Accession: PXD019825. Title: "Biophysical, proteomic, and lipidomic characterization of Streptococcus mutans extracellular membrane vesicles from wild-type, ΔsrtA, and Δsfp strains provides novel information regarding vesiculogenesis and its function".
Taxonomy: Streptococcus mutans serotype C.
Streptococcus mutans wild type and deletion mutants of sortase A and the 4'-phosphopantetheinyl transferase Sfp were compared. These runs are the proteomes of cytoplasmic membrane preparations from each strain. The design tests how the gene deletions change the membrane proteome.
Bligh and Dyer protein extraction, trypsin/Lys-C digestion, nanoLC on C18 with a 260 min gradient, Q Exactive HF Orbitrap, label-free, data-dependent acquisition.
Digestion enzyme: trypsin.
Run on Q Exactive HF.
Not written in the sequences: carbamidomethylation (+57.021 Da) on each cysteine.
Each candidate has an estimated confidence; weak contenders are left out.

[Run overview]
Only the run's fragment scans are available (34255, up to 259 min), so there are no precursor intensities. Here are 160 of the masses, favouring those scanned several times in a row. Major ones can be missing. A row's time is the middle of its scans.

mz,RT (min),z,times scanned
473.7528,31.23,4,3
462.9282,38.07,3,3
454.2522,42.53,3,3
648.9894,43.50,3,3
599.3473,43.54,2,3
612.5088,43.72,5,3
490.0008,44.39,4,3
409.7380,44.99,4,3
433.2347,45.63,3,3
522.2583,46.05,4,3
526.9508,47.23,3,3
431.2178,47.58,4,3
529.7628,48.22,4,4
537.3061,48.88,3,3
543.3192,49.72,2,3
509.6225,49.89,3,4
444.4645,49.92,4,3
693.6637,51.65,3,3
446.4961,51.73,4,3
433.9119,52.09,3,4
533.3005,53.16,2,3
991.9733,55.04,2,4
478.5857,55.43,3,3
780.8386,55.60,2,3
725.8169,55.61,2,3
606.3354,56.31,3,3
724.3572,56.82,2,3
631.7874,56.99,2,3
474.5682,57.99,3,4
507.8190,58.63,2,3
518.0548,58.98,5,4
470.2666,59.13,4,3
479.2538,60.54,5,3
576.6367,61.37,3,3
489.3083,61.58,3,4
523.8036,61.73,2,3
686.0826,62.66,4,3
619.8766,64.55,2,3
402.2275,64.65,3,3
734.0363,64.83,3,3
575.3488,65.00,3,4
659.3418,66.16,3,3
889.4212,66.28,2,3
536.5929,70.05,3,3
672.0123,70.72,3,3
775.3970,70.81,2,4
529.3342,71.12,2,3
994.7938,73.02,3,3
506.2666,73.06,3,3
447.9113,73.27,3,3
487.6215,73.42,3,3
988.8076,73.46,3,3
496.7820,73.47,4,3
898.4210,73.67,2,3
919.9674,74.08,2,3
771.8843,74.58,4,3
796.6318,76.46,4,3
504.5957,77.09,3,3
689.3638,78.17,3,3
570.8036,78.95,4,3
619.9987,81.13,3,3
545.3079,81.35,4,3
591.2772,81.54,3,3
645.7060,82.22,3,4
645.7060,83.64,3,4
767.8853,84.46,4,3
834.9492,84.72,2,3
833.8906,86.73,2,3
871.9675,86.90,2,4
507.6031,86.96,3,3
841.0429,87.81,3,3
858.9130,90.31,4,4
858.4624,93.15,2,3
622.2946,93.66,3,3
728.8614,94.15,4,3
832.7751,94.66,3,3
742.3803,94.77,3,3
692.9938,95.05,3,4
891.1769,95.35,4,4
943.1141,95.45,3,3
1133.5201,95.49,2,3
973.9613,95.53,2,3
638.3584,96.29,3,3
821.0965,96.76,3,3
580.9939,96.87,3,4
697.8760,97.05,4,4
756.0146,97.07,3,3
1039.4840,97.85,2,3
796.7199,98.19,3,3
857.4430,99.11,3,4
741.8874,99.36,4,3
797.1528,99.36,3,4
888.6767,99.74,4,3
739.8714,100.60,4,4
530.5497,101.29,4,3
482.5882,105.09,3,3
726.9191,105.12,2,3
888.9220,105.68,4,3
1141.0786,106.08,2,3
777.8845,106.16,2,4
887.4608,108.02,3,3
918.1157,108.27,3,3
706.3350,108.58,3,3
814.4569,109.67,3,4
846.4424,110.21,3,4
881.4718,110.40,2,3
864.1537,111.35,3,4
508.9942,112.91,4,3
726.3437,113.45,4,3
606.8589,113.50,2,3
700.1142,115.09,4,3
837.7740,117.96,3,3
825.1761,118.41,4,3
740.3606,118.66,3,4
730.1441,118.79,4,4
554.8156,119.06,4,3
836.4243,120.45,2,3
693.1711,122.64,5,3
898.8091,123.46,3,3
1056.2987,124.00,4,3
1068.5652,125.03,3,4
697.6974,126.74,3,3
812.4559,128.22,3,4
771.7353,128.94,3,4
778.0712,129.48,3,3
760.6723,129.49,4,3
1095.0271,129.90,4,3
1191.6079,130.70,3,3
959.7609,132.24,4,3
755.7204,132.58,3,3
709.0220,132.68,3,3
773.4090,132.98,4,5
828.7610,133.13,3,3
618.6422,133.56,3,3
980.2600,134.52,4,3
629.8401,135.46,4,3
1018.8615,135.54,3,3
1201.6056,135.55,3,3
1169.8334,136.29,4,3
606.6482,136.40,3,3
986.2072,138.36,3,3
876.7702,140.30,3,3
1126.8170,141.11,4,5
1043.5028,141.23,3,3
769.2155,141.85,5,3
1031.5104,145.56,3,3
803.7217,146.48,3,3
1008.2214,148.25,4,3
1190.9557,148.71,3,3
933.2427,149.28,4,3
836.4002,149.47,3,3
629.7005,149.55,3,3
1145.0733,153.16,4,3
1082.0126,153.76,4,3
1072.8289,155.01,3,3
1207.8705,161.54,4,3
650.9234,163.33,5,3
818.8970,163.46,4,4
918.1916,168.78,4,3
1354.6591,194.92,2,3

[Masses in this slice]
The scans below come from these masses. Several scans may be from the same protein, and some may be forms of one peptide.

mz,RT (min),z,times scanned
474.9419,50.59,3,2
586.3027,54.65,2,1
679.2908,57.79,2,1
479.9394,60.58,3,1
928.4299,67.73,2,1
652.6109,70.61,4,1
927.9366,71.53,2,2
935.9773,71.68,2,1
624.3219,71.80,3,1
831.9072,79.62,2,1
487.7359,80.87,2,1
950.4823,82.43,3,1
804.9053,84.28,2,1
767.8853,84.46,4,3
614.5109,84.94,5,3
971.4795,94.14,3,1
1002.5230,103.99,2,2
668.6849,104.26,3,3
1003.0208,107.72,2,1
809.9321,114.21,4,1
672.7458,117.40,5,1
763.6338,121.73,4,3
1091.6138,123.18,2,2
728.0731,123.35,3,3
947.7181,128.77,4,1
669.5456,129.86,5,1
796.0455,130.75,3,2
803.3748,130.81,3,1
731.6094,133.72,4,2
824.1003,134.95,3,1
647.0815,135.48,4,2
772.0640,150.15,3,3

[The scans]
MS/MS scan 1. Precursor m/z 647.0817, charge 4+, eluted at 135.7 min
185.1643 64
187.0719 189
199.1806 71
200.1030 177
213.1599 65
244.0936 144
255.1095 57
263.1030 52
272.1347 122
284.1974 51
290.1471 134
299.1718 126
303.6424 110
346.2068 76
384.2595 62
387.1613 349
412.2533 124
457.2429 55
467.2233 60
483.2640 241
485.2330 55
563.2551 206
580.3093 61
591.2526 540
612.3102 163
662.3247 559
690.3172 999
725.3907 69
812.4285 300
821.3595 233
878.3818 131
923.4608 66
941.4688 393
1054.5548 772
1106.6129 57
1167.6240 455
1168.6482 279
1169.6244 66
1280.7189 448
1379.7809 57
Marked peaks: {"690.32": "b6", "1054.55": "y9", "662.32": "a6", "591.25": "b5", "1167.62": "y10", "1280.72": "y11", "941.47": "y8", "387.16": "b3", "812.43": "y7", "483.26": "y4", "821.36": "b7", "563.26": "a5", "187.07": "GE internal", "200.10": "AQ internal", "612.31": "y5", "244.09": "GEG internal", "878.38": "b8", "299.17": "GAAV internal", "272.13": "b2", "346.21": "y3", "725.39": "y6", "923.46": "y8-H2O", "213.16": "VL internal", "185.16": "VL-CO internal", "467.22": "SLEH internal", "1379.78": "y12", "255.11": "b2-NH3", "284.20": "AVL internal"}
Shortlist:
* DRN(+0.98)GFVMGEGAAVLILESLEHAQK: 0.98
From: 3-oxoacyl-[acyl-carrier-protein] synthase 2 (fabF, A0AAX1K2D4)

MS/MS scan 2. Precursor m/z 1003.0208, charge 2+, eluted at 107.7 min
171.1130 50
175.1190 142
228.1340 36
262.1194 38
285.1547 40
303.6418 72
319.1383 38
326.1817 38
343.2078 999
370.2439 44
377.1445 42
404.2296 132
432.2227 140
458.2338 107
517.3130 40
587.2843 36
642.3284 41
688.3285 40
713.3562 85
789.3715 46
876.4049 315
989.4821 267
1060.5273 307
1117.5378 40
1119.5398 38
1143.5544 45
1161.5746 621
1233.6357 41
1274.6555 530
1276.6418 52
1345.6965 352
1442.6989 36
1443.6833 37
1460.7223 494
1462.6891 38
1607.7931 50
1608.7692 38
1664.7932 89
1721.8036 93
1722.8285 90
Marked peaks: {"343.21": "y3", "1161.57": "y11", "1274.66": "y12", "1460.72": "y14", "1345.70": "y13", "876.40": "y8", "1060.53": "y10", "989.48": "y9", "175.12": "y1", "458.23": "y4", "1664.79": "y16", "713.36": "b8-H2O", "171.11": "b2", "1607.79": "y15", "789.37": "y7", "1143.55": "y11-H2O", "377.14": "GGFN(+0.98) internal", "642.33": "b7-H2O", "688.33": "y6", "285.15": "GIGG internal", "326.18": "y3-NH3", "262.12": "GGF internal", "1443.68": "y14-NH3", "587.28": "y5", "1442.70": "y14-H2O", "228.13": "GIG internal"}
Shortlist:
* IGIGGFN(+0.98)ALTALSTTEDPAR: 0.99
From: 3-oxoacyl-[acyl-carrier-protein] synthase 2 (fabF, A0AAX1K2D4)

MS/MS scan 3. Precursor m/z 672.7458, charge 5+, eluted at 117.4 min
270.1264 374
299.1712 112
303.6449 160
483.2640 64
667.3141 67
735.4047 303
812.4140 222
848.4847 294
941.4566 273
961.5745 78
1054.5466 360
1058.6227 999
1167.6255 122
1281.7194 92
Marked peaks: {"1054.55": "y9", "941.46": "y8", "812.41": "y7", "1167.63": "y10", "299.17": "GAAV internal", "483.26": "y4"}
Shortlist:
* SAIPFDKDRN(+0.98)GFVM(+15.99)GEGAAVLILESLEHAQK: 0.45
* SAIPFDKDRNGFVM(+15.99)GEGAAVLILESLEHAQK selected as M+1: 0.15
* another sequence or form: 0.40
The extra dalton could be deamidation or an isotope peak.
From: 3-oxoacyl-[acyl-carrier-protein] synthase 2 (fabF, A0AAX1K2D4), if the peptide is right

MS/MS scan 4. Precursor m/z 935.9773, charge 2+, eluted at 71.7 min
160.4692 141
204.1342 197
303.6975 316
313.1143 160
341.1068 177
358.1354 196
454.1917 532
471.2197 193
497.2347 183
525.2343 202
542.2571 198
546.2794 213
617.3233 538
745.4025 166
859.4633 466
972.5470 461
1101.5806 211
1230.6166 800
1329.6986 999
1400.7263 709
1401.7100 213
Marked peaks: {"1230.62": "y10", "546.28": "y4"}
Shortlist:
* NLADNLLADEQKLEER: 0.60
* another sequence or form: 0.40
From: DEAD/DEAH box helicase (IGS65_000125, A0AAX1K2K6), if the peptide is right

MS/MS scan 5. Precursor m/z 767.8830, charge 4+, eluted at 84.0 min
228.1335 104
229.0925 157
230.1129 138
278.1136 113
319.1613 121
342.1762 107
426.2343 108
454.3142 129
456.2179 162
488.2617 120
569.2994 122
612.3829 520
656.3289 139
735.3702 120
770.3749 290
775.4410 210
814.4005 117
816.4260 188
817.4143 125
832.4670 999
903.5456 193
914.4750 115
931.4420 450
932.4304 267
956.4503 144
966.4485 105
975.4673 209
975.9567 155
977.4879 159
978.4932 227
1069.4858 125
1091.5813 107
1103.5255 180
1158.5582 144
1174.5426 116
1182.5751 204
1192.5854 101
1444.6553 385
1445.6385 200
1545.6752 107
Marked peaks: {"832.47": "b8", "612.38": "b6", "1444.66": "y12", "770.37": "y7", "775.44": "b7", "975.47": "y17++", "1103.53": "y9", "456.22": "y4", "956.45": "y8", "656.33": "y6", "454.31": "b4", "1069.49": "y19++", "569.30": "y5", "319.16": "y3", "278.11": "GYG internal", "1545.68": "y13", "966.45": "y17-H2O++"}
Shortlist:
* RVVVTGYGVTSPIGHTPEDFWNSLHDGK: 0.99
From: 3-oxoacyl-[acyl-carrier-protein] synthase 2 (fabF, A0AAX1K2D4)

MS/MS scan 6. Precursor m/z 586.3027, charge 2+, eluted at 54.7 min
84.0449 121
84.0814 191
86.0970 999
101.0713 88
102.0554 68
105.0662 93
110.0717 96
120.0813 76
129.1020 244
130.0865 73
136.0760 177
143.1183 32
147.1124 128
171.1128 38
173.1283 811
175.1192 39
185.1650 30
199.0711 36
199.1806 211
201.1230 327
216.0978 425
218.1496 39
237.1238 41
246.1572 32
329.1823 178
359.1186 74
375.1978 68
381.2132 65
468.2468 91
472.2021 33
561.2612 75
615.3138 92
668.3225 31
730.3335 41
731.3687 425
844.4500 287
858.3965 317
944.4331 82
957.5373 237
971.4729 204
Marked peaks: {"86.10": "Imm-L/I", "173.13": "a2", "201.12": "b2", "858.40": "y8", "129.10": "y1-H2O", "971.47": "y9", "84.08": "Imm-K-NH3", "136.08": "Imm-Y", "147.11": "y1", "615.31": "y5", "468.25": "y4", "120.08": "Imm-F", "130.09": "y1-NH3", "381.21": "y3", "730.33": "y6", "218.15": "y2", "171.11": "IG internal", "143.12": "IG-CO internal"}
Shortlist:
* TVIGADFSYAK: 0.99
From: Gfo/Idh/MocA family oxidoreductase (IGS65_001655, A0AAX1K433)
Probable second peptide in the scan: SQLLGLADEAR (2+), giving y1 175.12, b2 216.10, y2 246.16, b3 329.18, y3 375.20, y5 561.26, y7 731.37, y8 844.45, y9 957.54

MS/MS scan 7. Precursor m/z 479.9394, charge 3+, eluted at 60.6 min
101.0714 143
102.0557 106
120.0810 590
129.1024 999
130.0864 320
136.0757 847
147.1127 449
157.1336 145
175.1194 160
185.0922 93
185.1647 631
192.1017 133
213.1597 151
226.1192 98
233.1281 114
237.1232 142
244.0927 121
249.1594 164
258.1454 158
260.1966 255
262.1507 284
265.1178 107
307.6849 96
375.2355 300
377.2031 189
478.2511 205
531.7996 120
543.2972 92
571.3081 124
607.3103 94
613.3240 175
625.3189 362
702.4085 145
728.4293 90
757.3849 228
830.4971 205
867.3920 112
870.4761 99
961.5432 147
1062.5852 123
Marked peaks: {"129.10": "y1-H2O", "136.08": "Imm-Y", "185.16": "a2", "147.11": "y1", "130.09": "y1-NH3", "260.20": "y2", "830.50": "y7", "613.32": "y10++", "213.16": "b2", "961.54": "y8", "702.41": "y6", "1062.59": "y9", "531.80": "y9++"}
Shortlist:
* VLYTMKDDLVLK: 0.99
From: Lipoprotein (IGS65_006560, A0AAX1K0W3)

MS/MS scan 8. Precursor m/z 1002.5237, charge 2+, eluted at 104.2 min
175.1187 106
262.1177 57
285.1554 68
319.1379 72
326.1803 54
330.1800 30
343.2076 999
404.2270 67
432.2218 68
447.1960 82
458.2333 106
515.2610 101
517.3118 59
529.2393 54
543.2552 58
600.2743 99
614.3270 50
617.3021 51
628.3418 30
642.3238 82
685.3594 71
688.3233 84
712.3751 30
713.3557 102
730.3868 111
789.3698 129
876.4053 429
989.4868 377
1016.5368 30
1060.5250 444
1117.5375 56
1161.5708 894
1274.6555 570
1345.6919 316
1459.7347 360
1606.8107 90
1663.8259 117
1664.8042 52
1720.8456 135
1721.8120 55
Against scan 2, the neutral mass is about 0.99 Da lighter. Shared peaks include that scan's y6, y7, y8, y9, y10, y11, y12 and y13. Shifted by that mass: scan 2's y14 to 1459.73, y15 to 1606.81, y16 to 1663.83.
Marked peaks: {"343.21": "y3", "1161.57": "y11", "1274.66": "y12", "1060.53": "y10", "876.41": "y8", "989.49": "y9", "1459.73": "y14", "1345.69": "y13", "1720.85": "y17", "789.37": "y7", "1663.83": "y16", "730.39": "b8", "458.23": "y4", "175.12": "y1", "713.36": "b8-NH3", "1606.81": "y15", "688.32": "y6", "642.32": "b7-NH3", "319.14": "GFN internal", "285.16": "GIGG internal", "262.12": "FN internal", "326.18": "y3-NH3", "712.38": "b8-H2O"}
Shortlist:
* IGIGGFNALTALSTTEDPAR: 0.99
From: 3-oxoacyl-[acyl-carrier-protein] synthase 2 (fabF, A0AAX1K2D4)

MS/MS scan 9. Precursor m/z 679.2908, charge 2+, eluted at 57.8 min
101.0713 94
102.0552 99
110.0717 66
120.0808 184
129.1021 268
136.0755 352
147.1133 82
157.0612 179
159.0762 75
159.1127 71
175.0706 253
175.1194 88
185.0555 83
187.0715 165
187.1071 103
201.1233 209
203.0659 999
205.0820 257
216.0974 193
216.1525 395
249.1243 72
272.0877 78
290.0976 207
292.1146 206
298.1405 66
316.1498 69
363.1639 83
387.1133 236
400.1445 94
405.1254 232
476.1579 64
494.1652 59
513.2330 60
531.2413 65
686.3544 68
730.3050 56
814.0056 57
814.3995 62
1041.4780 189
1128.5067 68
Marked peaks: {"205.08": "y2", "405.13": "SDSD internal", "201.12": "b2", "290.10": "SDS internal", "292.11": "y3", "120.08": "Imm-F", "187.07": "y2-H2O", "101.07": "Imm-Q", "363.16": "SQF internal", "272.09": "SDS-H2O internal", "316.15": "b3", "298.14": "b3-H2O", "531.24": "b5", "476.16": "y5-H2O", "513.23": "b5-H2O"}
Shortlist:
* LSDSQFSVSDSDA: 0.99
From: Lipoprotein (IGS65_006560, A0AAX1K0W3)

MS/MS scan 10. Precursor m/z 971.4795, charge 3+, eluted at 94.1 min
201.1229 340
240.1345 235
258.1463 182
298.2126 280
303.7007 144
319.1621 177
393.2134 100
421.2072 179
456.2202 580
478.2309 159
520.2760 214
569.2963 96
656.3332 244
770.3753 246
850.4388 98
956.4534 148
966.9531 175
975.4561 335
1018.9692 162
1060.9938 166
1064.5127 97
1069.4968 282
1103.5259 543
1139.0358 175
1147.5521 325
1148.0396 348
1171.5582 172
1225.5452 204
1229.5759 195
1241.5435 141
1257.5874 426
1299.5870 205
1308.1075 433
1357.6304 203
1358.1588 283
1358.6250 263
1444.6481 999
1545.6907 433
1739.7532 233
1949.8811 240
Compared with scan 5, this peptide measures about 156.09 Da lighter. The peaks in common include scan 5's y6, y7, y8, y9, y12, y13, y17++ and y19++.
Marked peaks: {"1444.65": "y12", "456.22": "y4", "1103.53": "y9", "1308.11": "y24++", "1545.69": "y13", "1257.59": "y23++", "201.12": "VT internal", "975.46": "y17++", "1147.55": "y21++", "1069.50": "y19++", "298.21": "b3", "770.38": "y7", "656.33": "y6", "1949.88": "y17", "240.13": "VTG-H2O internal", "1739.75": "y15", "1299.59": "y24-NH3++", "1357.63": "y25++", "258.15": "VTG internal", "421.21": "VTGY internal", "319.16": "y3", "966.95": "y17-NH3++", "1139.04": "y21-NH3++", "1060.99": "y19-NH3++", "1018.97": "y18++", "956.45": "y8", "569.30": "y5"}
Shortlist:
* VVVTGYGVTSPIGHTPEDFWNSLHDGK: 0.99
From: 3-oxoacyl-[acyl-carrier-protein] synthase 2 (fabF, A0AAX1K2D4)

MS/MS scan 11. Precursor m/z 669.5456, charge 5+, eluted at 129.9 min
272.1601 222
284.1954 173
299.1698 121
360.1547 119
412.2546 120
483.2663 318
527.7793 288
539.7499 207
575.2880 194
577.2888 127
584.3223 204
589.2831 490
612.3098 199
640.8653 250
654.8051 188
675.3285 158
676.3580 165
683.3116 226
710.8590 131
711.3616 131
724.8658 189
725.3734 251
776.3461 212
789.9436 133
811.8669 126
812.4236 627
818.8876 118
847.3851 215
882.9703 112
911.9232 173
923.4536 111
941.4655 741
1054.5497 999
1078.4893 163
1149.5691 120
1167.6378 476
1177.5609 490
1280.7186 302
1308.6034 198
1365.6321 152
Against scan 1, this peptide measures about 758.39 Da heavier. The peaks in common include that scan's y4, y5, y7, y8, y9, y10 and y11.
Marked peaks: {"1054.55": "y9", "941.47": "y8", "812.42": "y7", "589.28": "b16+++", "1167.64": "y10", "483.27": "y4", "1280.72": "y11", "527.78": "y9++", "725.37": "b13++ 13C", "640.87": "y11++", "272.16": "b3", "584.32": "y10++", "612.31": "y5", "724.87": "b13++", "284.20": "AVL internal", "911.92": "b17++", "675.33": "b12++", "789.94": "y15++", "299.17": "GAAV internal", "360.15": "PFD internal", "818.89": "b15++", "882.97": "y17++", "923.45": "y8-H2O"}
Shortlist:
* SAIPFDKDRN(+0.98)GFVMGEGAAVLILESLEHAQK: 0.80
* another sequence or form: 0.20
From: 3-oxoacyl-[acyl-carrier-protein] synthase 2 (fabF, A0AAX1K2D4), if the peptide is right

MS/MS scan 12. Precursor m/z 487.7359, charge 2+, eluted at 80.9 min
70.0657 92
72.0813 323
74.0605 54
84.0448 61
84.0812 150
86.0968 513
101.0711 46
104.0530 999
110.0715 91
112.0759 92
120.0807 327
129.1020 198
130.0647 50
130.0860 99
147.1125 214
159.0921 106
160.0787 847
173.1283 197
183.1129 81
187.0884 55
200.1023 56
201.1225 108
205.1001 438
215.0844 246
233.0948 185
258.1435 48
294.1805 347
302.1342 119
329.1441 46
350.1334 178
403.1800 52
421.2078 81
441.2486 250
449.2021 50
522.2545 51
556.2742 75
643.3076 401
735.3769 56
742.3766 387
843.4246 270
Marked peaks: {"104.05": "Imm-M", "205.10": "a2", "643.31": "y5", "742.38": "y6", "294.18": "y2", "120.08": "Imm-F", "72.08": "Imm-V", "843.42": "y7", "441.25": "y3", "215.08": "b2-H2O", "147.11": "y1", "129.10": "y1-H2O", "173.13": "TV-CO internal", "233.09": "b2", "350.13": "SDF internal", "84.08": "Imm-K-NH3", "302.13": "VSD internal", "201.12": "TV internal", "130.09": "y1-NH3", "183.11": "TV-H2O internal", "556.27": "y4", "74.06": "Imm-T", "403.18": "TVSD internal", "449.20": "VSDF internal"}
Shortlist:
* MTVSDFFK: 0.99
From: Lipoprotein (IGS65_006560, A0AAX1K0W3)

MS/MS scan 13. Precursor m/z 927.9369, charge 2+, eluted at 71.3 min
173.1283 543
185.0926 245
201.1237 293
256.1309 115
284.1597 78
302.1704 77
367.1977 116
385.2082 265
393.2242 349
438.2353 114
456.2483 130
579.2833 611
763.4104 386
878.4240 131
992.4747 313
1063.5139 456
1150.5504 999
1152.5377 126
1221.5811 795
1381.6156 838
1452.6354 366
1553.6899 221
Marked peaks: {"1150.55": "y11", "1381.62": "y13", "1221.58": "y12", "579.28": "y5", "173.13": "a2", "1063.51": "y10", "763.41": "y7", "1452.64": "y14", "393.22": "y3", "992.47": "y9", "201.12": "b2", "385.21": "b4-H2O", "1553.69": "y15", "878.42": "y8", "456.25": "b5-H2O", "284.16": "b3-H2O", "302.17": "b3"}
Shortlist:
* SITTACASANDAIGEAFR: 0.99
From: 3-oxoacyl-[acyl-carrier-protein] synthase 2 (fabF, A0AAX1K2D4)

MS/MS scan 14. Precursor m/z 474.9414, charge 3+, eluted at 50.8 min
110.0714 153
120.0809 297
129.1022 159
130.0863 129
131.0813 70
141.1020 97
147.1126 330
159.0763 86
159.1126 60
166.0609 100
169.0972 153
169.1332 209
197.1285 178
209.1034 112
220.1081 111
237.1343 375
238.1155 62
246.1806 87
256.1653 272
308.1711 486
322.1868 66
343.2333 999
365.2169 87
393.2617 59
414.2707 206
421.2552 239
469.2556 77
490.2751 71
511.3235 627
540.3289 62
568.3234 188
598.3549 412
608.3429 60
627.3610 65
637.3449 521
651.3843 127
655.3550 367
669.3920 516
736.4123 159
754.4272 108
Marked peaks: {"343.23": "y3", "511.32": "y5", "637.34": "b6-H2O", "669.39": "y7", "308.17": "b3", "598.35": "y6", "237.13": "b2", "655.36": "b6", "147.11": "y1", "120.08": "Imm-F", "256.17": "y5++", "421.26": "b4", "169.13": "PV-CO internal", "414.27": "y4", "568.32": "b5", "197.13": "PV internal", "129.10": "y1-H2O", "736.41": "b7-H2O", "110.07": "Imm-H", "169.10": "PA internal", "130.09": "y1-NH3", "651.38": "y7-H2O", "209.10": "HA internal", "754.43": "b7", "141.10": "PA-CO internal", "365.22": "PAPV internal", "246.18": "y2", "159.08": "AS internal", "469.26": "HALF internal", "131.08": "AS-CO internal", "322.19": "HAL internal", "627.36": "a6", "540.33": "a5", "393.26": "a4"}
Shortlist:
* VHALFSVASPAPVK: 0.99
From: 4-hydroxy-tetrahydrodipicolinate synthase (dapA, Q8DUE5)

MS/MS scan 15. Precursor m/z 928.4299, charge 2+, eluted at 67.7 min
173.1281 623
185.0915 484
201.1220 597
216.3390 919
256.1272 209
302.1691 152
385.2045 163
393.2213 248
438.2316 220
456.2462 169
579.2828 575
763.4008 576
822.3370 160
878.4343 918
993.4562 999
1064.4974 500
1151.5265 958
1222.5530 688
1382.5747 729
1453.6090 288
Compared with scan 13, the neutral mass is about 0.99 Da heavier. Shared peaks include that scan's b2, b3, y3, y5, y7 and y8. Shifted by that mass: that scan's y9 to 993.46, y10 to 1064.50, y11 to 1151.53, y12 to 1222.55, y13 to 1382.57.
Marked peaks: {"993.46": "y9", "1151.53": "y11", "878.43": "y8", "1382.57": "y13", "1222.55": "y12", "173.13": "a2", "201.12": "b2", "763.40": "y7", "579.28": "y5", "1064.50": "y10", "1453.61": "y14", "393.22": "y3", "456.25": "b5-H2O", "385.20": "b4-H2O", "302.17": "b3"}
Shortlist:
* SITTACASAN(+0.98)DAIGEAFR: 0.99
From: 3-oxoacyl-[acyl-carrier-protein] synthase 2 (fabF, A0AAX1K2D4)

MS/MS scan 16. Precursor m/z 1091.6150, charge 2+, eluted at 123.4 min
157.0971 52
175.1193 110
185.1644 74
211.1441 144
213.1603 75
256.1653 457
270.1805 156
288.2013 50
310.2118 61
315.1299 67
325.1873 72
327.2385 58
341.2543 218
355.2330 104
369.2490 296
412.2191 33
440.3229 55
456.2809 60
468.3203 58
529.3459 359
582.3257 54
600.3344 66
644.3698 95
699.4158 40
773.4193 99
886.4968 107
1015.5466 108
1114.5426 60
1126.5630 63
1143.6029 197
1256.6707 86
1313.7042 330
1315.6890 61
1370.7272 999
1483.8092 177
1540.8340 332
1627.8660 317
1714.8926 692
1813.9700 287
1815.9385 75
Marked peaks: {"1370.73": "y12", "1714.89": "y16", "256.17": "b3", "529.35": "y4", "1540.83": "y14", "1313.70": "y11", "1627.87": "y15", "369.25": "b4", "1813.97": "y17", "341.25": "a4", "1143.60": "y9", "1483.81": "y13", "270.18": "GVI internal", "175.12": "y1", "1015.55": "y8", "886.50": "y7", "355.23": "QII internal", "773.42": "y6", "644.37": "y5", "1256.67": "y10", "213.16": "VI internal", "185.16": "VI-CO internal", "1126.56": "y9-NH3", "468.32": "b5", "440.32": "a5", "157.10": "b2", "288.20": "y2"}
Shortlist:
* VGVIVSSGIGGLQELEDQIIR: 0.90
From: 3-oxoacyl-[acyl-carrier-protein] synthase 2 (fabF, A0AAX1K2D4)

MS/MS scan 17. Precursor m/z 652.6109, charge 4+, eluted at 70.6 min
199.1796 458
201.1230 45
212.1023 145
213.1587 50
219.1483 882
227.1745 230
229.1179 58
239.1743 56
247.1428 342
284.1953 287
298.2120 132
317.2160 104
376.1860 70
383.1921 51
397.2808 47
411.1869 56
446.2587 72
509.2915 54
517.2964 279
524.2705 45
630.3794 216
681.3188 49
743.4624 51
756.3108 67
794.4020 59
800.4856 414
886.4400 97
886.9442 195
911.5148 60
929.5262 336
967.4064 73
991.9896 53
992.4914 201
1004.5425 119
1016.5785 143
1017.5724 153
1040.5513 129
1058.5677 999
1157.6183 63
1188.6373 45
Marked peaks: no ion series assigned
Shortlist: unidentified

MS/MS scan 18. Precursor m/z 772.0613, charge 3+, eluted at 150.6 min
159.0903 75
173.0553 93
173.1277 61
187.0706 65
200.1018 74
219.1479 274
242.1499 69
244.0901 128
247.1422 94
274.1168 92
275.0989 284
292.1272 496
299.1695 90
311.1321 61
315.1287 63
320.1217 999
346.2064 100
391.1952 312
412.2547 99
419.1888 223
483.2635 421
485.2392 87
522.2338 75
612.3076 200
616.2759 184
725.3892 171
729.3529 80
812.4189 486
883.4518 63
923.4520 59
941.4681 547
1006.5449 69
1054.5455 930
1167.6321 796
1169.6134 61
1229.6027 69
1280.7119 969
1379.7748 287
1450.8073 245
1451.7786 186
Relative to scan 1, the neutral mass is about 271.14 Da lighter. Recurring here: that scan's y5, y6, y7, y8, y9, y10, y11 and y12. Moved by the same mass: that scan's b5 to 320.12 (b3 here), b6 to 419.19 (b4 here).
Marked peaks: {"320.12": "b3", "1280.71": "y11", "1054.55": "y9", "1167.63": "y10", "941.47": "y8", "292.13": "a3", "812.42": "y7", "483.26": "y4", "391.20": "a4", "1379.77": "y12", "219.15": "FV-CO internal", "1450.81": "y13", "419.19": "b4", "612.31": "y5", "725.39": "y6", "244.09": "GEG internal", "346.21": "y3", "247.14": "FV internal", "173.06": "b2", "299.17": "GAAV internal", "200.10": "AQ internal", "242.15": "AAV internal", "187.07": "GE internal", "315.13": "GEGA internal", "923.45": "y8-H2O"}
Shortlist:
* N(+0.98)GFVMGEGAAVLILESLEHAQK: 0.95
From: 3-oxoacyl-[acyl-carrier-protein] synthase 2 (fabF, A0AAX1K2D4)

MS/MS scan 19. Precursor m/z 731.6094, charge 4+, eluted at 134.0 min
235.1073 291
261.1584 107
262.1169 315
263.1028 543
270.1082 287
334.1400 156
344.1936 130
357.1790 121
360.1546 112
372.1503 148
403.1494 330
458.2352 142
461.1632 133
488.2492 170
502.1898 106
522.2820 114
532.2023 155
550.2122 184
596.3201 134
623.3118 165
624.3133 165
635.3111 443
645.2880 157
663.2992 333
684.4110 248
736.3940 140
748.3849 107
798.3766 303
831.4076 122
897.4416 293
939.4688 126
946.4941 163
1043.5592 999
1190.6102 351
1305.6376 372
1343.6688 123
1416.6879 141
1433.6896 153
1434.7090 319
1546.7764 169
Marked peaks: {"1043.56": "y8", "263.10": "b2", "1305.64": "y10", "1190.61": "y9", "663.30": "b6", "262.12": "FN internal", "798.38": "PFDKYF internal", "235.11": "a2", "684.41": "y5", "550.21": "b5", "488.25": "PFDK internal", "1546.78": "y12", "946.49": "y7", "645.29": "b6-H2O", "334.14": "b3", "532.20": "b5-H2O", "1433.69": "y11", "372.15": "NAGE internal", "1416.69": "y11-NH3", "344.19": "PVF internal", "357.18": "IQD internal", "522.28": "y8++", "360.15": "DFP internal"}
Shortlist:
* FDASEIPVFNAGEIQDFPFDKYFVK: 0.90
From: 3-oxoacyl-[acyl-carrier-protein] synthase 2 (fabF, A0AAX1K2D4)

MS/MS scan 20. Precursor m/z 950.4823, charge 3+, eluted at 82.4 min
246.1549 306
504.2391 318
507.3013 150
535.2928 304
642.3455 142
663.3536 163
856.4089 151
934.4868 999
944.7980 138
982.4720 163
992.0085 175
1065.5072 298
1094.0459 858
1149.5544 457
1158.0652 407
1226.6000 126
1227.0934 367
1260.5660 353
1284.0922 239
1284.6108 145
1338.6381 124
Marked peaks: {"934.49": "y17++", "1094.05": "y20++", "1149.55": "y21-NH3++", "1158.07": "y21++", "1260.57": "y11", "504.24": "y4", "246.15": "y2", "535.29": "b5", "992.01": "y18++", "982.47": "b9", "663.35": "b6", "507.30": "a5", "944.80": "p-NH3+++", "1226.60": "y22++"}
Shortlist:
* AVLNHQGFDAGPLRLPLVACTDEEAR: 0.90
From: 4-hydroxy-tetrahydrodipicolinate synthase (dapA, Q8DUE5)

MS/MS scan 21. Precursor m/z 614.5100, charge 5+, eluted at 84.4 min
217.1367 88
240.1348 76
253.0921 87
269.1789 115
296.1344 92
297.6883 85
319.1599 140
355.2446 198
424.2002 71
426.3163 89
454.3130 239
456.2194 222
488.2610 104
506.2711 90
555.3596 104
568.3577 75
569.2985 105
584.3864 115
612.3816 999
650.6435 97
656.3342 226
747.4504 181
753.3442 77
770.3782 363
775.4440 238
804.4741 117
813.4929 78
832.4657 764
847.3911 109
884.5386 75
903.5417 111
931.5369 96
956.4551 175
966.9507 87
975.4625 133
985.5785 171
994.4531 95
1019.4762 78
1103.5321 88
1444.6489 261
The same neutral mass as scan 5, at another charge and at about the same time. Shared peaks include that scan's y4, y5, y6, y7, y8, y9, y12 and y17++.
Marked peaks: {"612.38": "b6", "832.47": "b8", "770.38": "y7", "1444.65": "y12", "454.31": "b4", "775.44": "b7", "656.33": "y6", "456.22": "y4", "355.24": "b3", "747.45": "a7", "956.46": "y8", "319.16": "y3", "975.46": "y17++", "804.47": "a8", "584.39": "a6", "269.18": "b5-H2O++", "903.54": "a9", "569.30": "y5", "555.36": "b5", "650.64": "y17+++", "931.54": "b9", "296.13": "GHT internal", "506.27": "PIGHT internal", "426.32": "a4", "1103.53": "y9", "253.09": "HD internal", "966.95": "y17-NH3++", "297.69": "b6-H2O++", "753.34": "y7-NH3"}
Shortlist:
* RVVVTGYGVTSPIGHTPEDFWNSLHDGK: 0.99
From: 3-oxoacyl-[acyl-carrier-protein] synthase 2 (fabF, A0AAX1K2D4)

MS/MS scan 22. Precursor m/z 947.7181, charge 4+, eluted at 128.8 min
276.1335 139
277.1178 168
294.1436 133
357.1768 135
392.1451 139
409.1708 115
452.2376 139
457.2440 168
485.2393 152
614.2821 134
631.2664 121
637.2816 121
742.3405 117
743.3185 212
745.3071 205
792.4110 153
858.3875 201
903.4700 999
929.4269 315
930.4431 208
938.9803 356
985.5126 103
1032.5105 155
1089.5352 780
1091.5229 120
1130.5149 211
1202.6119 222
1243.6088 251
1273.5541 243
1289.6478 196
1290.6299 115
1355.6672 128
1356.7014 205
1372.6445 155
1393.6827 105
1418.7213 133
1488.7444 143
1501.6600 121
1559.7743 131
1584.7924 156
Marked peaks: no ion series assigned
Shortlist: no peptide assigned
Part of the spectrum fits: HCYGINLATGDAVEVGEAVGTIAAQSIGEPGTQLTMR (4+), giving b5 631.27, b6 745.31, b7 858.39, y8 903.47, b8 929.43, y9 1032.51, y10 1089.54, y11 1202.61, y12 1289.65, y14 1488.74, y15 1559.77

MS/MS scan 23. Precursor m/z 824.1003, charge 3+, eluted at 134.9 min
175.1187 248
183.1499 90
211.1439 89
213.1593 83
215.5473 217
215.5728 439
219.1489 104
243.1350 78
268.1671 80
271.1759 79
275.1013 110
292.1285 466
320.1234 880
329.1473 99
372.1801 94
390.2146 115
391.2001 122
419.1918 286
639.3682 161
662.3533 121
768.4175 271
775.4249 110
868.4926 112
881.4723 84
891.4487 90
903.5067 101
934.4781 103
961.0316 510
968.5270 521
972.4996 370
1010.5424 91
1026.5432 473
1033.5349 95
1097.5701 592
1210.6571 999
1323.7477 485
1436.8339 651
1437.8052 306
Relative to scan 18, the neutral mass is about 156.12 Da heavier. Shared peaks include scan 18's b3 and b4. Moved by the same mass: scan 18's y4 to 639.37 (y5 here), y5 to 768.42 (y6 here), y7 to 968.53 (y8 here), y8 to 1097.57 (y9 here), y9 to 1210.66 (y10 here).
Marked peaks: {"1210.66": "y10", "320.12": "b3", "1436.83": "y12", "1097.57": "y9", "968.53": "y8", "961.03": "y18++", "1323.75": "y11", "1026.54": "y19++", "292.13": "a3", "419.19": "b4", "768.42": "y6", "175.12": "y1", "639.37": "y5", "391.20": "a4", "329.15": "EGAA internal", "213.16": "VL internal", "243.14": "LE internal"}
Shortlist:
* N(+0.98)GFVMGEGAAVLILESLEHAQKR: 0.90
From: 3-oxoacyl-[acyl-carrier-protein] synthase 2 (fabF, A0AAX1K2D4)

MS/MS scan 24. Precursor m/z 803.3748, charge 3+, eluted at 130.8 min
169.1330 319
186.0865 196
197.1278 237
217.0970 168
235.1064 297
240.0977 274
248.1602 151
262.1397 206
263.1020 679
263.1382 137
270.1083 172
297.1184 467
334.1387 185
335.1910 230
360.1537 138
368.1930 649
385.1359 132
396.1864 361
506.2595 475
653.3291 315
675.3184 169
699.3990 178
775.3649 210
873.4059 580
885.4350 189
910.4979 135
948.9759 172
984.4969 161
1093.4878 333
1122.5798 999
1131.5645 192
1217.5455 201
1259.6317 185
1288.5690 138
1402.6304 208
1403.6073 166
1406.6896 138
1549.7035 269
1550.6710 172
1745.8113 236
Marked peaks: {"263.10": "b2", "873.41": "y15++", "506.26": "y4", "653.33": "y5", "235.11": "a2", "1549.70": "y13", "1745.81": "y15", "1402.63": "y12", "262.14": "y2", "1217.55": "y10", "334.14": "b3", "1288.57": "y11", "360.15": "DFP internal"}
Shortlist:
* FDASEIPVFNAGEIQDFPFDK, carrying a sodium ion in place of a proton (+21.982 Da) at an undetermined site: 0.90
From: 3-oxoacyl-[acyl-carrier-protein] synthase 2 (fabF, A0AAX1K2D4)

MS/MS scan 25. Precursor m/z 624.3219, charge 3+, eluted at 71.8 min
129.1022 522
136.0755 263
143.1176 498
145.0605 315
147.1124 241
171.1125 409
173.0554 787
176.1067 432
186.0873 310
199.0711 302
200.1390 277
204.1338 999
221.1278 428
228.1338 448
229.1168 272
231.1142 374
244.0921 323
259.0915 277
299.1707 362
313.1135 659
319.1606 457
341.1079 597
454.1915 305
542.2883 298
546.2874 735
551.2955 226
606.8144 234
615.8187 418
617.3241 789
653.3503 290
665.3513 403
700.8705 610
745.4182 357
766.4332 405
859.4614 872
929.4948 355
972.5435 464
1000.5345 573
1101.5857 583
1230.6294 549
Marked peaks: {"546.29": "y4", "1230.63": "y10", "228.13": "b2", "615.82": "y10++", "299.17": "b3", "200.14": "a2", "606.81": "y10-H2O++"}
Shortlist:
* NLADNLLADEQKLEER: 0.90
From: DEAD/DEAH box helicase (IGS65_000125, A0AAX1K2K6)

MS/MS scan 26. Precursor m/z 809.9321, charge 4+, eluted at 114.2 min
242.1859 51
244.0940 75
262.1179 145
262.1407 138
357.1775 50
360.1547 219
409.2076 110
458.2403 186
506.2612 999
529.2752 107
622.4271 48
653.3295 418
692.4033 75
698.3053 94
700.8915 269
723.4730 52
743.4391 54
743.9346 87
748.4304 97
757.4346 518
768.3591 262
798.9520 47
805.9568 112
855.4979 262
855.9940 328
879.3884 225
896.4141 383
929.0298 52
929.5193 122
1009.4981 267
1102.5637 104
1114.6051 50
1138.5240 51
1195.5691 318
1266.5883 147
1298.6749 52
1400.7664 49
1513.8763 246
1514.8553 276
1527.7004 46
Compared with scan 24, this peptide measures about 828.60 Da heavier. Recurring here: scan 24's y2, y4 and y5.
Marked peaks: {"506.26": "y4", "757.43": "b14++", "653.33": "y5", "896.41": "y7", "855.99": "b16++ 13C", "1195.57": "y10", "700.89": "b13++", "1009.50": "y8", "768.36": "y6", "855.50": "b16++", "1513.88": "b14", "879.39": "y7-NH3", "360.15": "DFP internal", "458.24": "PVFN internal", "1266.59": "y11", "262.12": "FN internal", "262.14": "y2", "805.96": "b15++", "409.21": "y3", "529.28": "PVFNA internal", "748.43": "b14-H2O++", "244.09": "QD internal", "723.47": "b7", "929.03": "b17++", "1138.52": "y9", "242.19": "IK internal", "357.18": "IQD internal", "1114.61": "b21++", "1400.77": "b13", "622.43": "b6", "1527.70": "y13"}
Shortlist:
* IGIKPITKFDASEIPVFNAGEIQDFPFDK: 0.90
From: 3-oxoacyl-[acyl-carrier-protein] synthase 2 (fabF, A0AAX1K2D4)

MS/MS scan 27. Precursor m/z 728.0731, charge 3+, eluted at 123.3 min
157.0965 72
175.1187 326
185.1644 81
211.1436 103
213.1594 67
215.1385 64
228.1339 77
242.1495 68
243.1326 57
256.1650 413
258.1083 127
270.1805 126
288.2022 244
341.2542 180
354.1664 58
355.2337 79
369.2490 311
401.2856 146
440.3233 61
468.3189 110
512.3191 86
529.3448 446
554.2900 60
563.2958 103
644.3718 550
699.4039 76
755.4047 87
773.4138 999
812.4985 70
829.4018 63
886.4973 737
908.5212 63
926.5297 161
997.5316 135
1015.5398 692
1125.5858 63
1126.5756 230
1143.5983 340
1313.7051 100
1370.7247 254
Same neutral mass as scan 16, at another charge and at about the same time. Shared peaks include that scan's y4, y5, y6, y7, y8, y9, y11 and y12.
Marked peaks: {"773.41": "y6", "886.50": "y7", "1015.54": "y8", "644.37": "y5", "529.34": "y4", "256.17": "b3", "1143.60": "y9", "175.12": "y1", "369.25": "b4", "1370.72": "y12", "288.20": "y2", "1126.58": "y9-NH3", "341.25": "a4", "926.53": "b11", "401.29": "y3", "997.53": "y8-H2O", "258.11": "QE internal", "270.18": "GVI internal", "468.32": "b5", "563.30": "y9-H2O++", "1313.71": "y11", "755.40": "y6-H2O", "512.32": "y4-NH3", "185.16": "VI-CO internal", "355.23": "QII internal", "228.13": "GIG internal", "699.40": "b8", "157.10": "b2", "242.15": "LQ internal", "213.16": "VI internal", "215.14": "EL-CO internal", "1125.59": "y9-H2O", "908.52": "b11-H2O", "440.32": "a5", "243.13": "EL internal"}
Shortlist:
* VGVIVSSGIGGLQELEDQIIR: 0.99
From: 3-oxoacyl-[acyl-carrier-protein] synthase 2 (fabF, A0AAX1K2D4)

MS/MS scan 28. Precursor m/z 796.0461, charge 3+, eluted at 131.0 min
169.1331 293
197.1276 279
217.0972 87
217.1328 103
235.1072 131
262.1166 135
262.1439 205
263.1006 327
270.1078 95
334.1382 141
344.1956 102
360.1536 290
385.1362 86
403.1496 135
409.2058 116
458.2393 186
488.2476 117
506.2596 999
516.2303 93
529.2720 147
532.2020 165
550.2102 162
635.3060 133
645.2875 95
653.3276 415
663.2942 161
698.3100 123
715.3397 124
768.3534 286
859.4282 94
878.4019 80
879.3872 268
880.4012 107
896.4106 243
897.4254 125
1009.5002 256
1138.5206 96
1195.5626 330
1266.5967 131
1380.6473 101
Relative to scan 24, this peptide measures about 21.99 Da lighter. Recurring here: that scan's b2, b3, y2, y4 and y5. Shifted by that mass: that scan's y10 to 1195.56, y11 to 1266.60, y12 to 1380.65.
Marked peaks: {"506.26": "y4", "653.33": "y5", "1195.56": "y10", "263.10": "b2", "169.13": "PV-CO internal", "360.15": "DFP internal", "768.35": "y6", "197.13": "PV internal", "879.39": "y7-NH3", "1009.50": "y8", "896.41": "y7", "262.14": "y2", "458.24": "PVFN internal", "532.20": "b5-H2O", "550.21": "b5", "663.29": "b6", "529.27": "PVFNA internal", "334.14": "b3", "262.12": "FN internal", "635.31": "a6", "235.11": "a2", "1266.60": "y11", "488.25": "y4-H2O", "409.21": "y3", "344.20": "PVF internal", "1380.65": "y12", "1138.52": "y9", "645.29": "b6-H2O", "859.43": "b8", "878.40": "y7-H2O"}
Shortlist:
* FDASEIPVFNAGEIQDFPFDK: 0.99
From: 3-oxoacyl-[acyl-carrier-protein] synthase 2 (fabF, A0AAX1K2D4)

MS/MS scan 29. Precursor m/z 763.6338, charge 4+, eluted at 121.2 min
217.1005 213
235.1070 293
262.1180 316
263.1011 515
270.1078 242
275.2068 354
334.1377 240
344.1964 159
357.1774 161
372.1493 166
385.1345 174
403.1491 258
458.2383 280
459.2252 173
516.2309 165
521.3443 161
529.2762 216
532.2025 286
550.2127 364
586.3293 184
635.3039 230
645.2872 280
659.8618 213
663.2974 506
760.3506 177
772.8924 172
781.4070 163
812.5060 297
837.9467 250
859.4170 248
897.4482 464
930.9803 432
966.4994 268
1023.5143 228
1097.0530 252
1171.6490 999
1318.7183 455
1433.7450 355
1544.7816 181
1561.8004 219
Compared with scan 19, this peptide measures about 128.10 Da heavier. The peaks in common include scan 19's b2, b3, b5 and b6. Moved by the same mass, divided by the ion's charge: that scan's y5 to 812.51 (y6 here), y8 to 1171.65 (y9 here), y8++ to 586.33 (y9++ here), y9 to 1318.72 (y10 here), y10 to 1433.75 (y11 here).
Marked peaks: {"1171.65": "y9", "263.10": "b2", "663.30": "b6", "1318.72": "y10", "930.98": "y15++", "550.21": "b5", "1433.75": "y11", "275.21": "y2", "262.12": "FN internal", "812.51": "y6", "235.11": "a2", "532.20": "b5-H2O", "458.24": "PVFN internal", "645.29": "b6-H2O", "966.50": "y16++", "1097.05": "y18++", "837.95": "y13++", "859.42": "b8", "334.14": "b3", "635.30": "a6", "1023.51": "y17++", "1561.80": "y12", "529.28": "PVFNA internal", "659.86": "y10++", "586.33": "y9++", "1544.78": "y12-NH3", "760.35": "b7", "772.89": "y12-NH3++", "372.15": "NAGE internal", "781.41": "y12++", "521.34": "y4", "357.18": "IQD internal", "344.20": "PVF internal"}
Shortlist:
* FDASEIPVFNAGEIQDFPFDKYFVKK: 0.99
From: 3-oxoacyl-[acyl-carrier-protein] synthase 2 (fabF, A0AAX1K2D4)

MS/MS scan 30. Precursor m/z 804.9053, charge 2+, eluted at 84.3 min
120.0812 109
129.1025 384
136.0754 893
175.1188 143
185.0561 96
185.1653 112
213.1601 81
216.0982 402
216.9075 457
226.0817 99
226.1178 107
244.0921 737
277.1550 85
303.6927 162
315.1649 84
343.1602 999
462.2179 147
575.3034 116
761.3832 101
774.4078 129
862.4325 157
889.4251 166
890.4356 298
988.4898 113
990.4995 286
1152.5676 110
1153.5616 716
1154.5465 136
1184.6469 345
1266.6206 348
Marked peaks: {"343.16": "b3", "136.08": "Imm-Y", "244.09": "b2", "1153.56": "y9", "216.10": "a2", "129.10": "y1-H2O", "1266.62": "y10", "990.50": "y8", "862.43": "y7", "462.22": "y4", "575.30": "y5", "185.17": "VI-CO internal", "761.38": "y6", "226.08": "b2-H2O", "277.16": "IY internal", "315.16": "a3", "213.16": "VI internal"}
Shortlist:
* NEVIYQTWLEDAK: 0.90
From: Gfo/Idh/MocA family oxidoreductase (IGS65_001655, A0AAX1K433)

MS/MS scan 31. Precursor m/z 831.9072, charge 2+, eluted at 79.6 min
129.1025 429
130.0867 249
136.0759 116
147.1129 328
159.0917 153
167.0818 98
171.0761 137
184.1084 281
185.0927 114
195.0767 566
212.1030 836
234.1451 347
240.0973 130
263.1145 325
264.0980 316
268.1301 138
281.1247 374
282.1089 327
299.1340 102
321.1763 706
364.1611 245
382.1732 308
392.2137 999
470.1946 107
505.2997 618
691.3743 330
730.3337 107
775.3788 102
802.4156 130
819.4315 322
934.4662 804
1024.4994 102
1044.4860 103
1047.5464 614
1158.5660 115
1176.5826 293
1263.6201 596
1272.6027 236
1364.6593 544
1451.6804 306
Marked peaks: {"392.21": "y4", "212.10": "b2", "934.47": "y8", "321.18": "y3", "505.30": "y5", "1047.55": "y9", "1263.62": "y11", "195.08": "b2-NH3", "1364.66": "y12", "129.10": "y1-H2O", "281.12": "b3-H2O", "234.15": "y2", "691.37": "y6", "147.11": "y1", "282.11": "b3-NH3", "819.43": "y7", "382.17": "b4-H2O", "1451.68": "y13", "1176.58": "y10", "184.11": "a2", "130.09": "y1-NH3", "159.09": "Imm-W", "802.42": "y7-NH3", "1158.57": "y10-H2O", "185.09": "PS internal", "470.19": "b5-NH3", "299.13": "b3", "167.08": "PS-H2O internal"}
Shortlist:
* NPSTSELDQWLASSK: 0.90
From: N-acetylglucosamine-6-phosphate deacetylase (nagA, A0AAX1K083)

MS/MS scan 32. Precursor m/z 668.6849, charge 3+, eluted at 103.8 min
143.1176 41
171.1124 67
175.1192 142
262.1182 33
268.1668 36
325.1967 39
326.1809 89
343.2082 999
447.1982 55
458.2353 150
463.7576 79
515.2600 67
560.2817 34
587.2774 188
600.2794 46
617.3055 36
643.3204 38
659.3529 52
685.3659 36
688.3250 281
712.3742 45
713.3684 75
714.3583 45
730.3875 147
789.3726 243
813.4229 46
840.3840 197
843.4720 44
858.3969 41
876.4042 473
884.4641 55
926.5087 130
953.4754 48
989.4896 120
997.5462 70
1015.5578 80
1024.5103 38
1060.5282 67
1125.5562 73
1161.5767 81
Same neutral mass as scan 8, at another charge and at about the same time. Shared peaks include that scan's y3, y4, y6, y7, y8, y9, y10 and y11.
Marked peaks: {"343.21": "y3", "876.40": "y8", "688.33": "y6", "789.37": "y7", "587.28": "y5", "458.24": "y4", "730.39": "b8", "175.12": "y1", "926.51": "b10-H2O", "989.49": "y9", "326.18": "y3-NH3", "1161.58": "y11", "1015.56": "b11", "997.55": "b11-H2O", "1060.53": "y10", "171.11": "b2", "659.35": "b7", "712.37": "b8-H2O", "843.47": "b9", "858.40": "y8-H2O", "143.12": "a2", "325.20": "y3-H2O", "262.12": "FN internal"}
Shortlist:
* IGIGGFNALTALSTTEDPAR: 0.99
From: 3-oxoacyl-[acyl-carrier-protein] synthase 2 (fabF, A0AAX1K2D4)

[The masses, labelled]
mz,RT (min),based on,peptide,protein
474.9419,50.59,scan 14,VHALFSVASPAPVK,dapA
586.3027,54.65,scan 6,TVIGADFSYAK,Gfo/Idh/MocA family oxidoreductase (A0AAX1K433)
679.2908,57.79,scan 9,LSDSQFSVSDSDA,Lipoprotein (A0AAX1K0W3)
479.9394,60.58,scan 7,VLYTMKDDLVLK,Lipoprotein (A0AAX1K0W3)
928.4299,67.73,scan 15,SITTACASAN(+0.98)DAIGEAFR,fabF
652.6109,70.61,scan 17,not assigned,-
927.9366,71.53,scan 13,SITTACASANDAIGEAFR,fabF
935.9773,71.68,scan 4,NLADNLLADEQKLEER (uncertain),"DEAD/DEAH box helicase (A0AAX1K2K6), if the peptide is right"
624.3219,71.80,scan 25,NLADNLLADEQKLEER,DEAD/DEAH box helicase (A0AAX1K2K6)
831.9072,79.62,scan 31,NPSTSELDQWLASSK,nagA
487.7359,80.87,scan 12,MTVSDFFK,Lipoprotein (A0AAX1K0W3)
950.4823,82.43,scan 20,AVLNHQGFDAGPLRLPLVACTDEEAR,dapA
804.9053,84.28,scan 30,NEVIYQTWLEDAK,Gfo/Idh/MocA family oxidoreductase (A0AAX1K433)
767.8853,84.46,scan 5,RVVVTGYGVTSPIGHTPEDFWNSLHDGK,fabF
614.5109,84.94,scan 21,RVVVTGYGVTSPIGHTPEDFWNSLHDGK,fabF
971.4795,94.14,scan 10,VVVTGYGVTSPIGHTPEDFWNSLHDGK,fabF
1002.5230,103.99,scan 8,IGIGGFNALTALSTTEDPAR,fabF
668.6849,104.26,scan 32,IGIGGFNALTALSTTEDPAR,fabF
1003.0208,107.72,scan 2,IGIGGFN(+0.98)ALTALSTTEDPAR,fabF
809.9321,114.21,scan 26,IGIKPITKFDASEIPVFNAGEIQDFPFDK,fabF
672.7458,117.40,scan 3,SAIPFDKDRN(+0.98)GFVM(+15.99)GEGAAVLILESLEHAQK (only a guess),"fabF, if the peptide is right"
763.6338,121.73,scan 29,FDASEIPVFNAGEIQDFPFDKYFVKK,fabF
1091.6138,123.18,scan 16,VGVIVSSGIGGLQELEDQIIR,fabF
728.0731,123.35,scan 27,VGVIVSSGIGGLQELEDQIIR,fabF
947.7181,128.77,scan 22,not assigned,-
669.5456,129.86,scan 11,SAIPFDKDRN(+0.98)GFVMGEGAAVLILESLEHAQK (uncertain),"fabF, if the peptide is right"
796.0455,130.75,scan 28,FDASEIPVFNAGEIQDFPFDK,fabF
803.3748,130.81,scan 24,"FDASEIPVFNAGEIQDFPFDK plus a sodium ion in place of a proton (+21.982 Da), site not determined",fabF
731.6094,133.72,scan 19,FDASEIPVFNAGEIQDFPFDKYFVK,fabF
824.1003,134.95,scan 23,N(+0.98)GFVMGEGAAVLILESLEHAQKR,fabF
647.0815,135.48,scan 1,DRN(+0.98)GFVMGEGAAVLILESLEHAQK,fabF
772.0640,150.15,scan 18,N(+0.98)GFVMGEGAAVLILESLEHAQK,fabF

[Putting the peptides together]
- Scans 1, 2, 5, 8, 10, 13, 15, 16, 18, 19, 21, 23, 24, 26, 27, 28, 29 and 32: 12 peptides of 3-oxoacyl-[acyl-carrier-protein] synthase 2 (fabF, A0AAX1K2D4). These scans cover residues 5-66, 101-121, 159-176, 198-217 and 225-249 of its 410 residues. Scans 3 and 11 may belong here too.
- Scans 6 and 30: 2 peptides of Gfo/Idh/MocA family oxidoreductase (IGS65_001655, A0AAX1K433). These scans cover residues 139-149 and 292-304 of its 326 residues.
- Scans 7, 9 and 12: 3 peptides of Lipoprotein (IGS65_006560, A0AAX1K0W3). These scans cover residues 44-51, 152-163 and 245-257 of its 257 residues.
- Scans 14 and 20: 2 peptides of 4-hydroxy-tetrahydrodipicolinate synthase (dapA, Q8DUE5). These scans cover residues 246-285 of its 293 residues.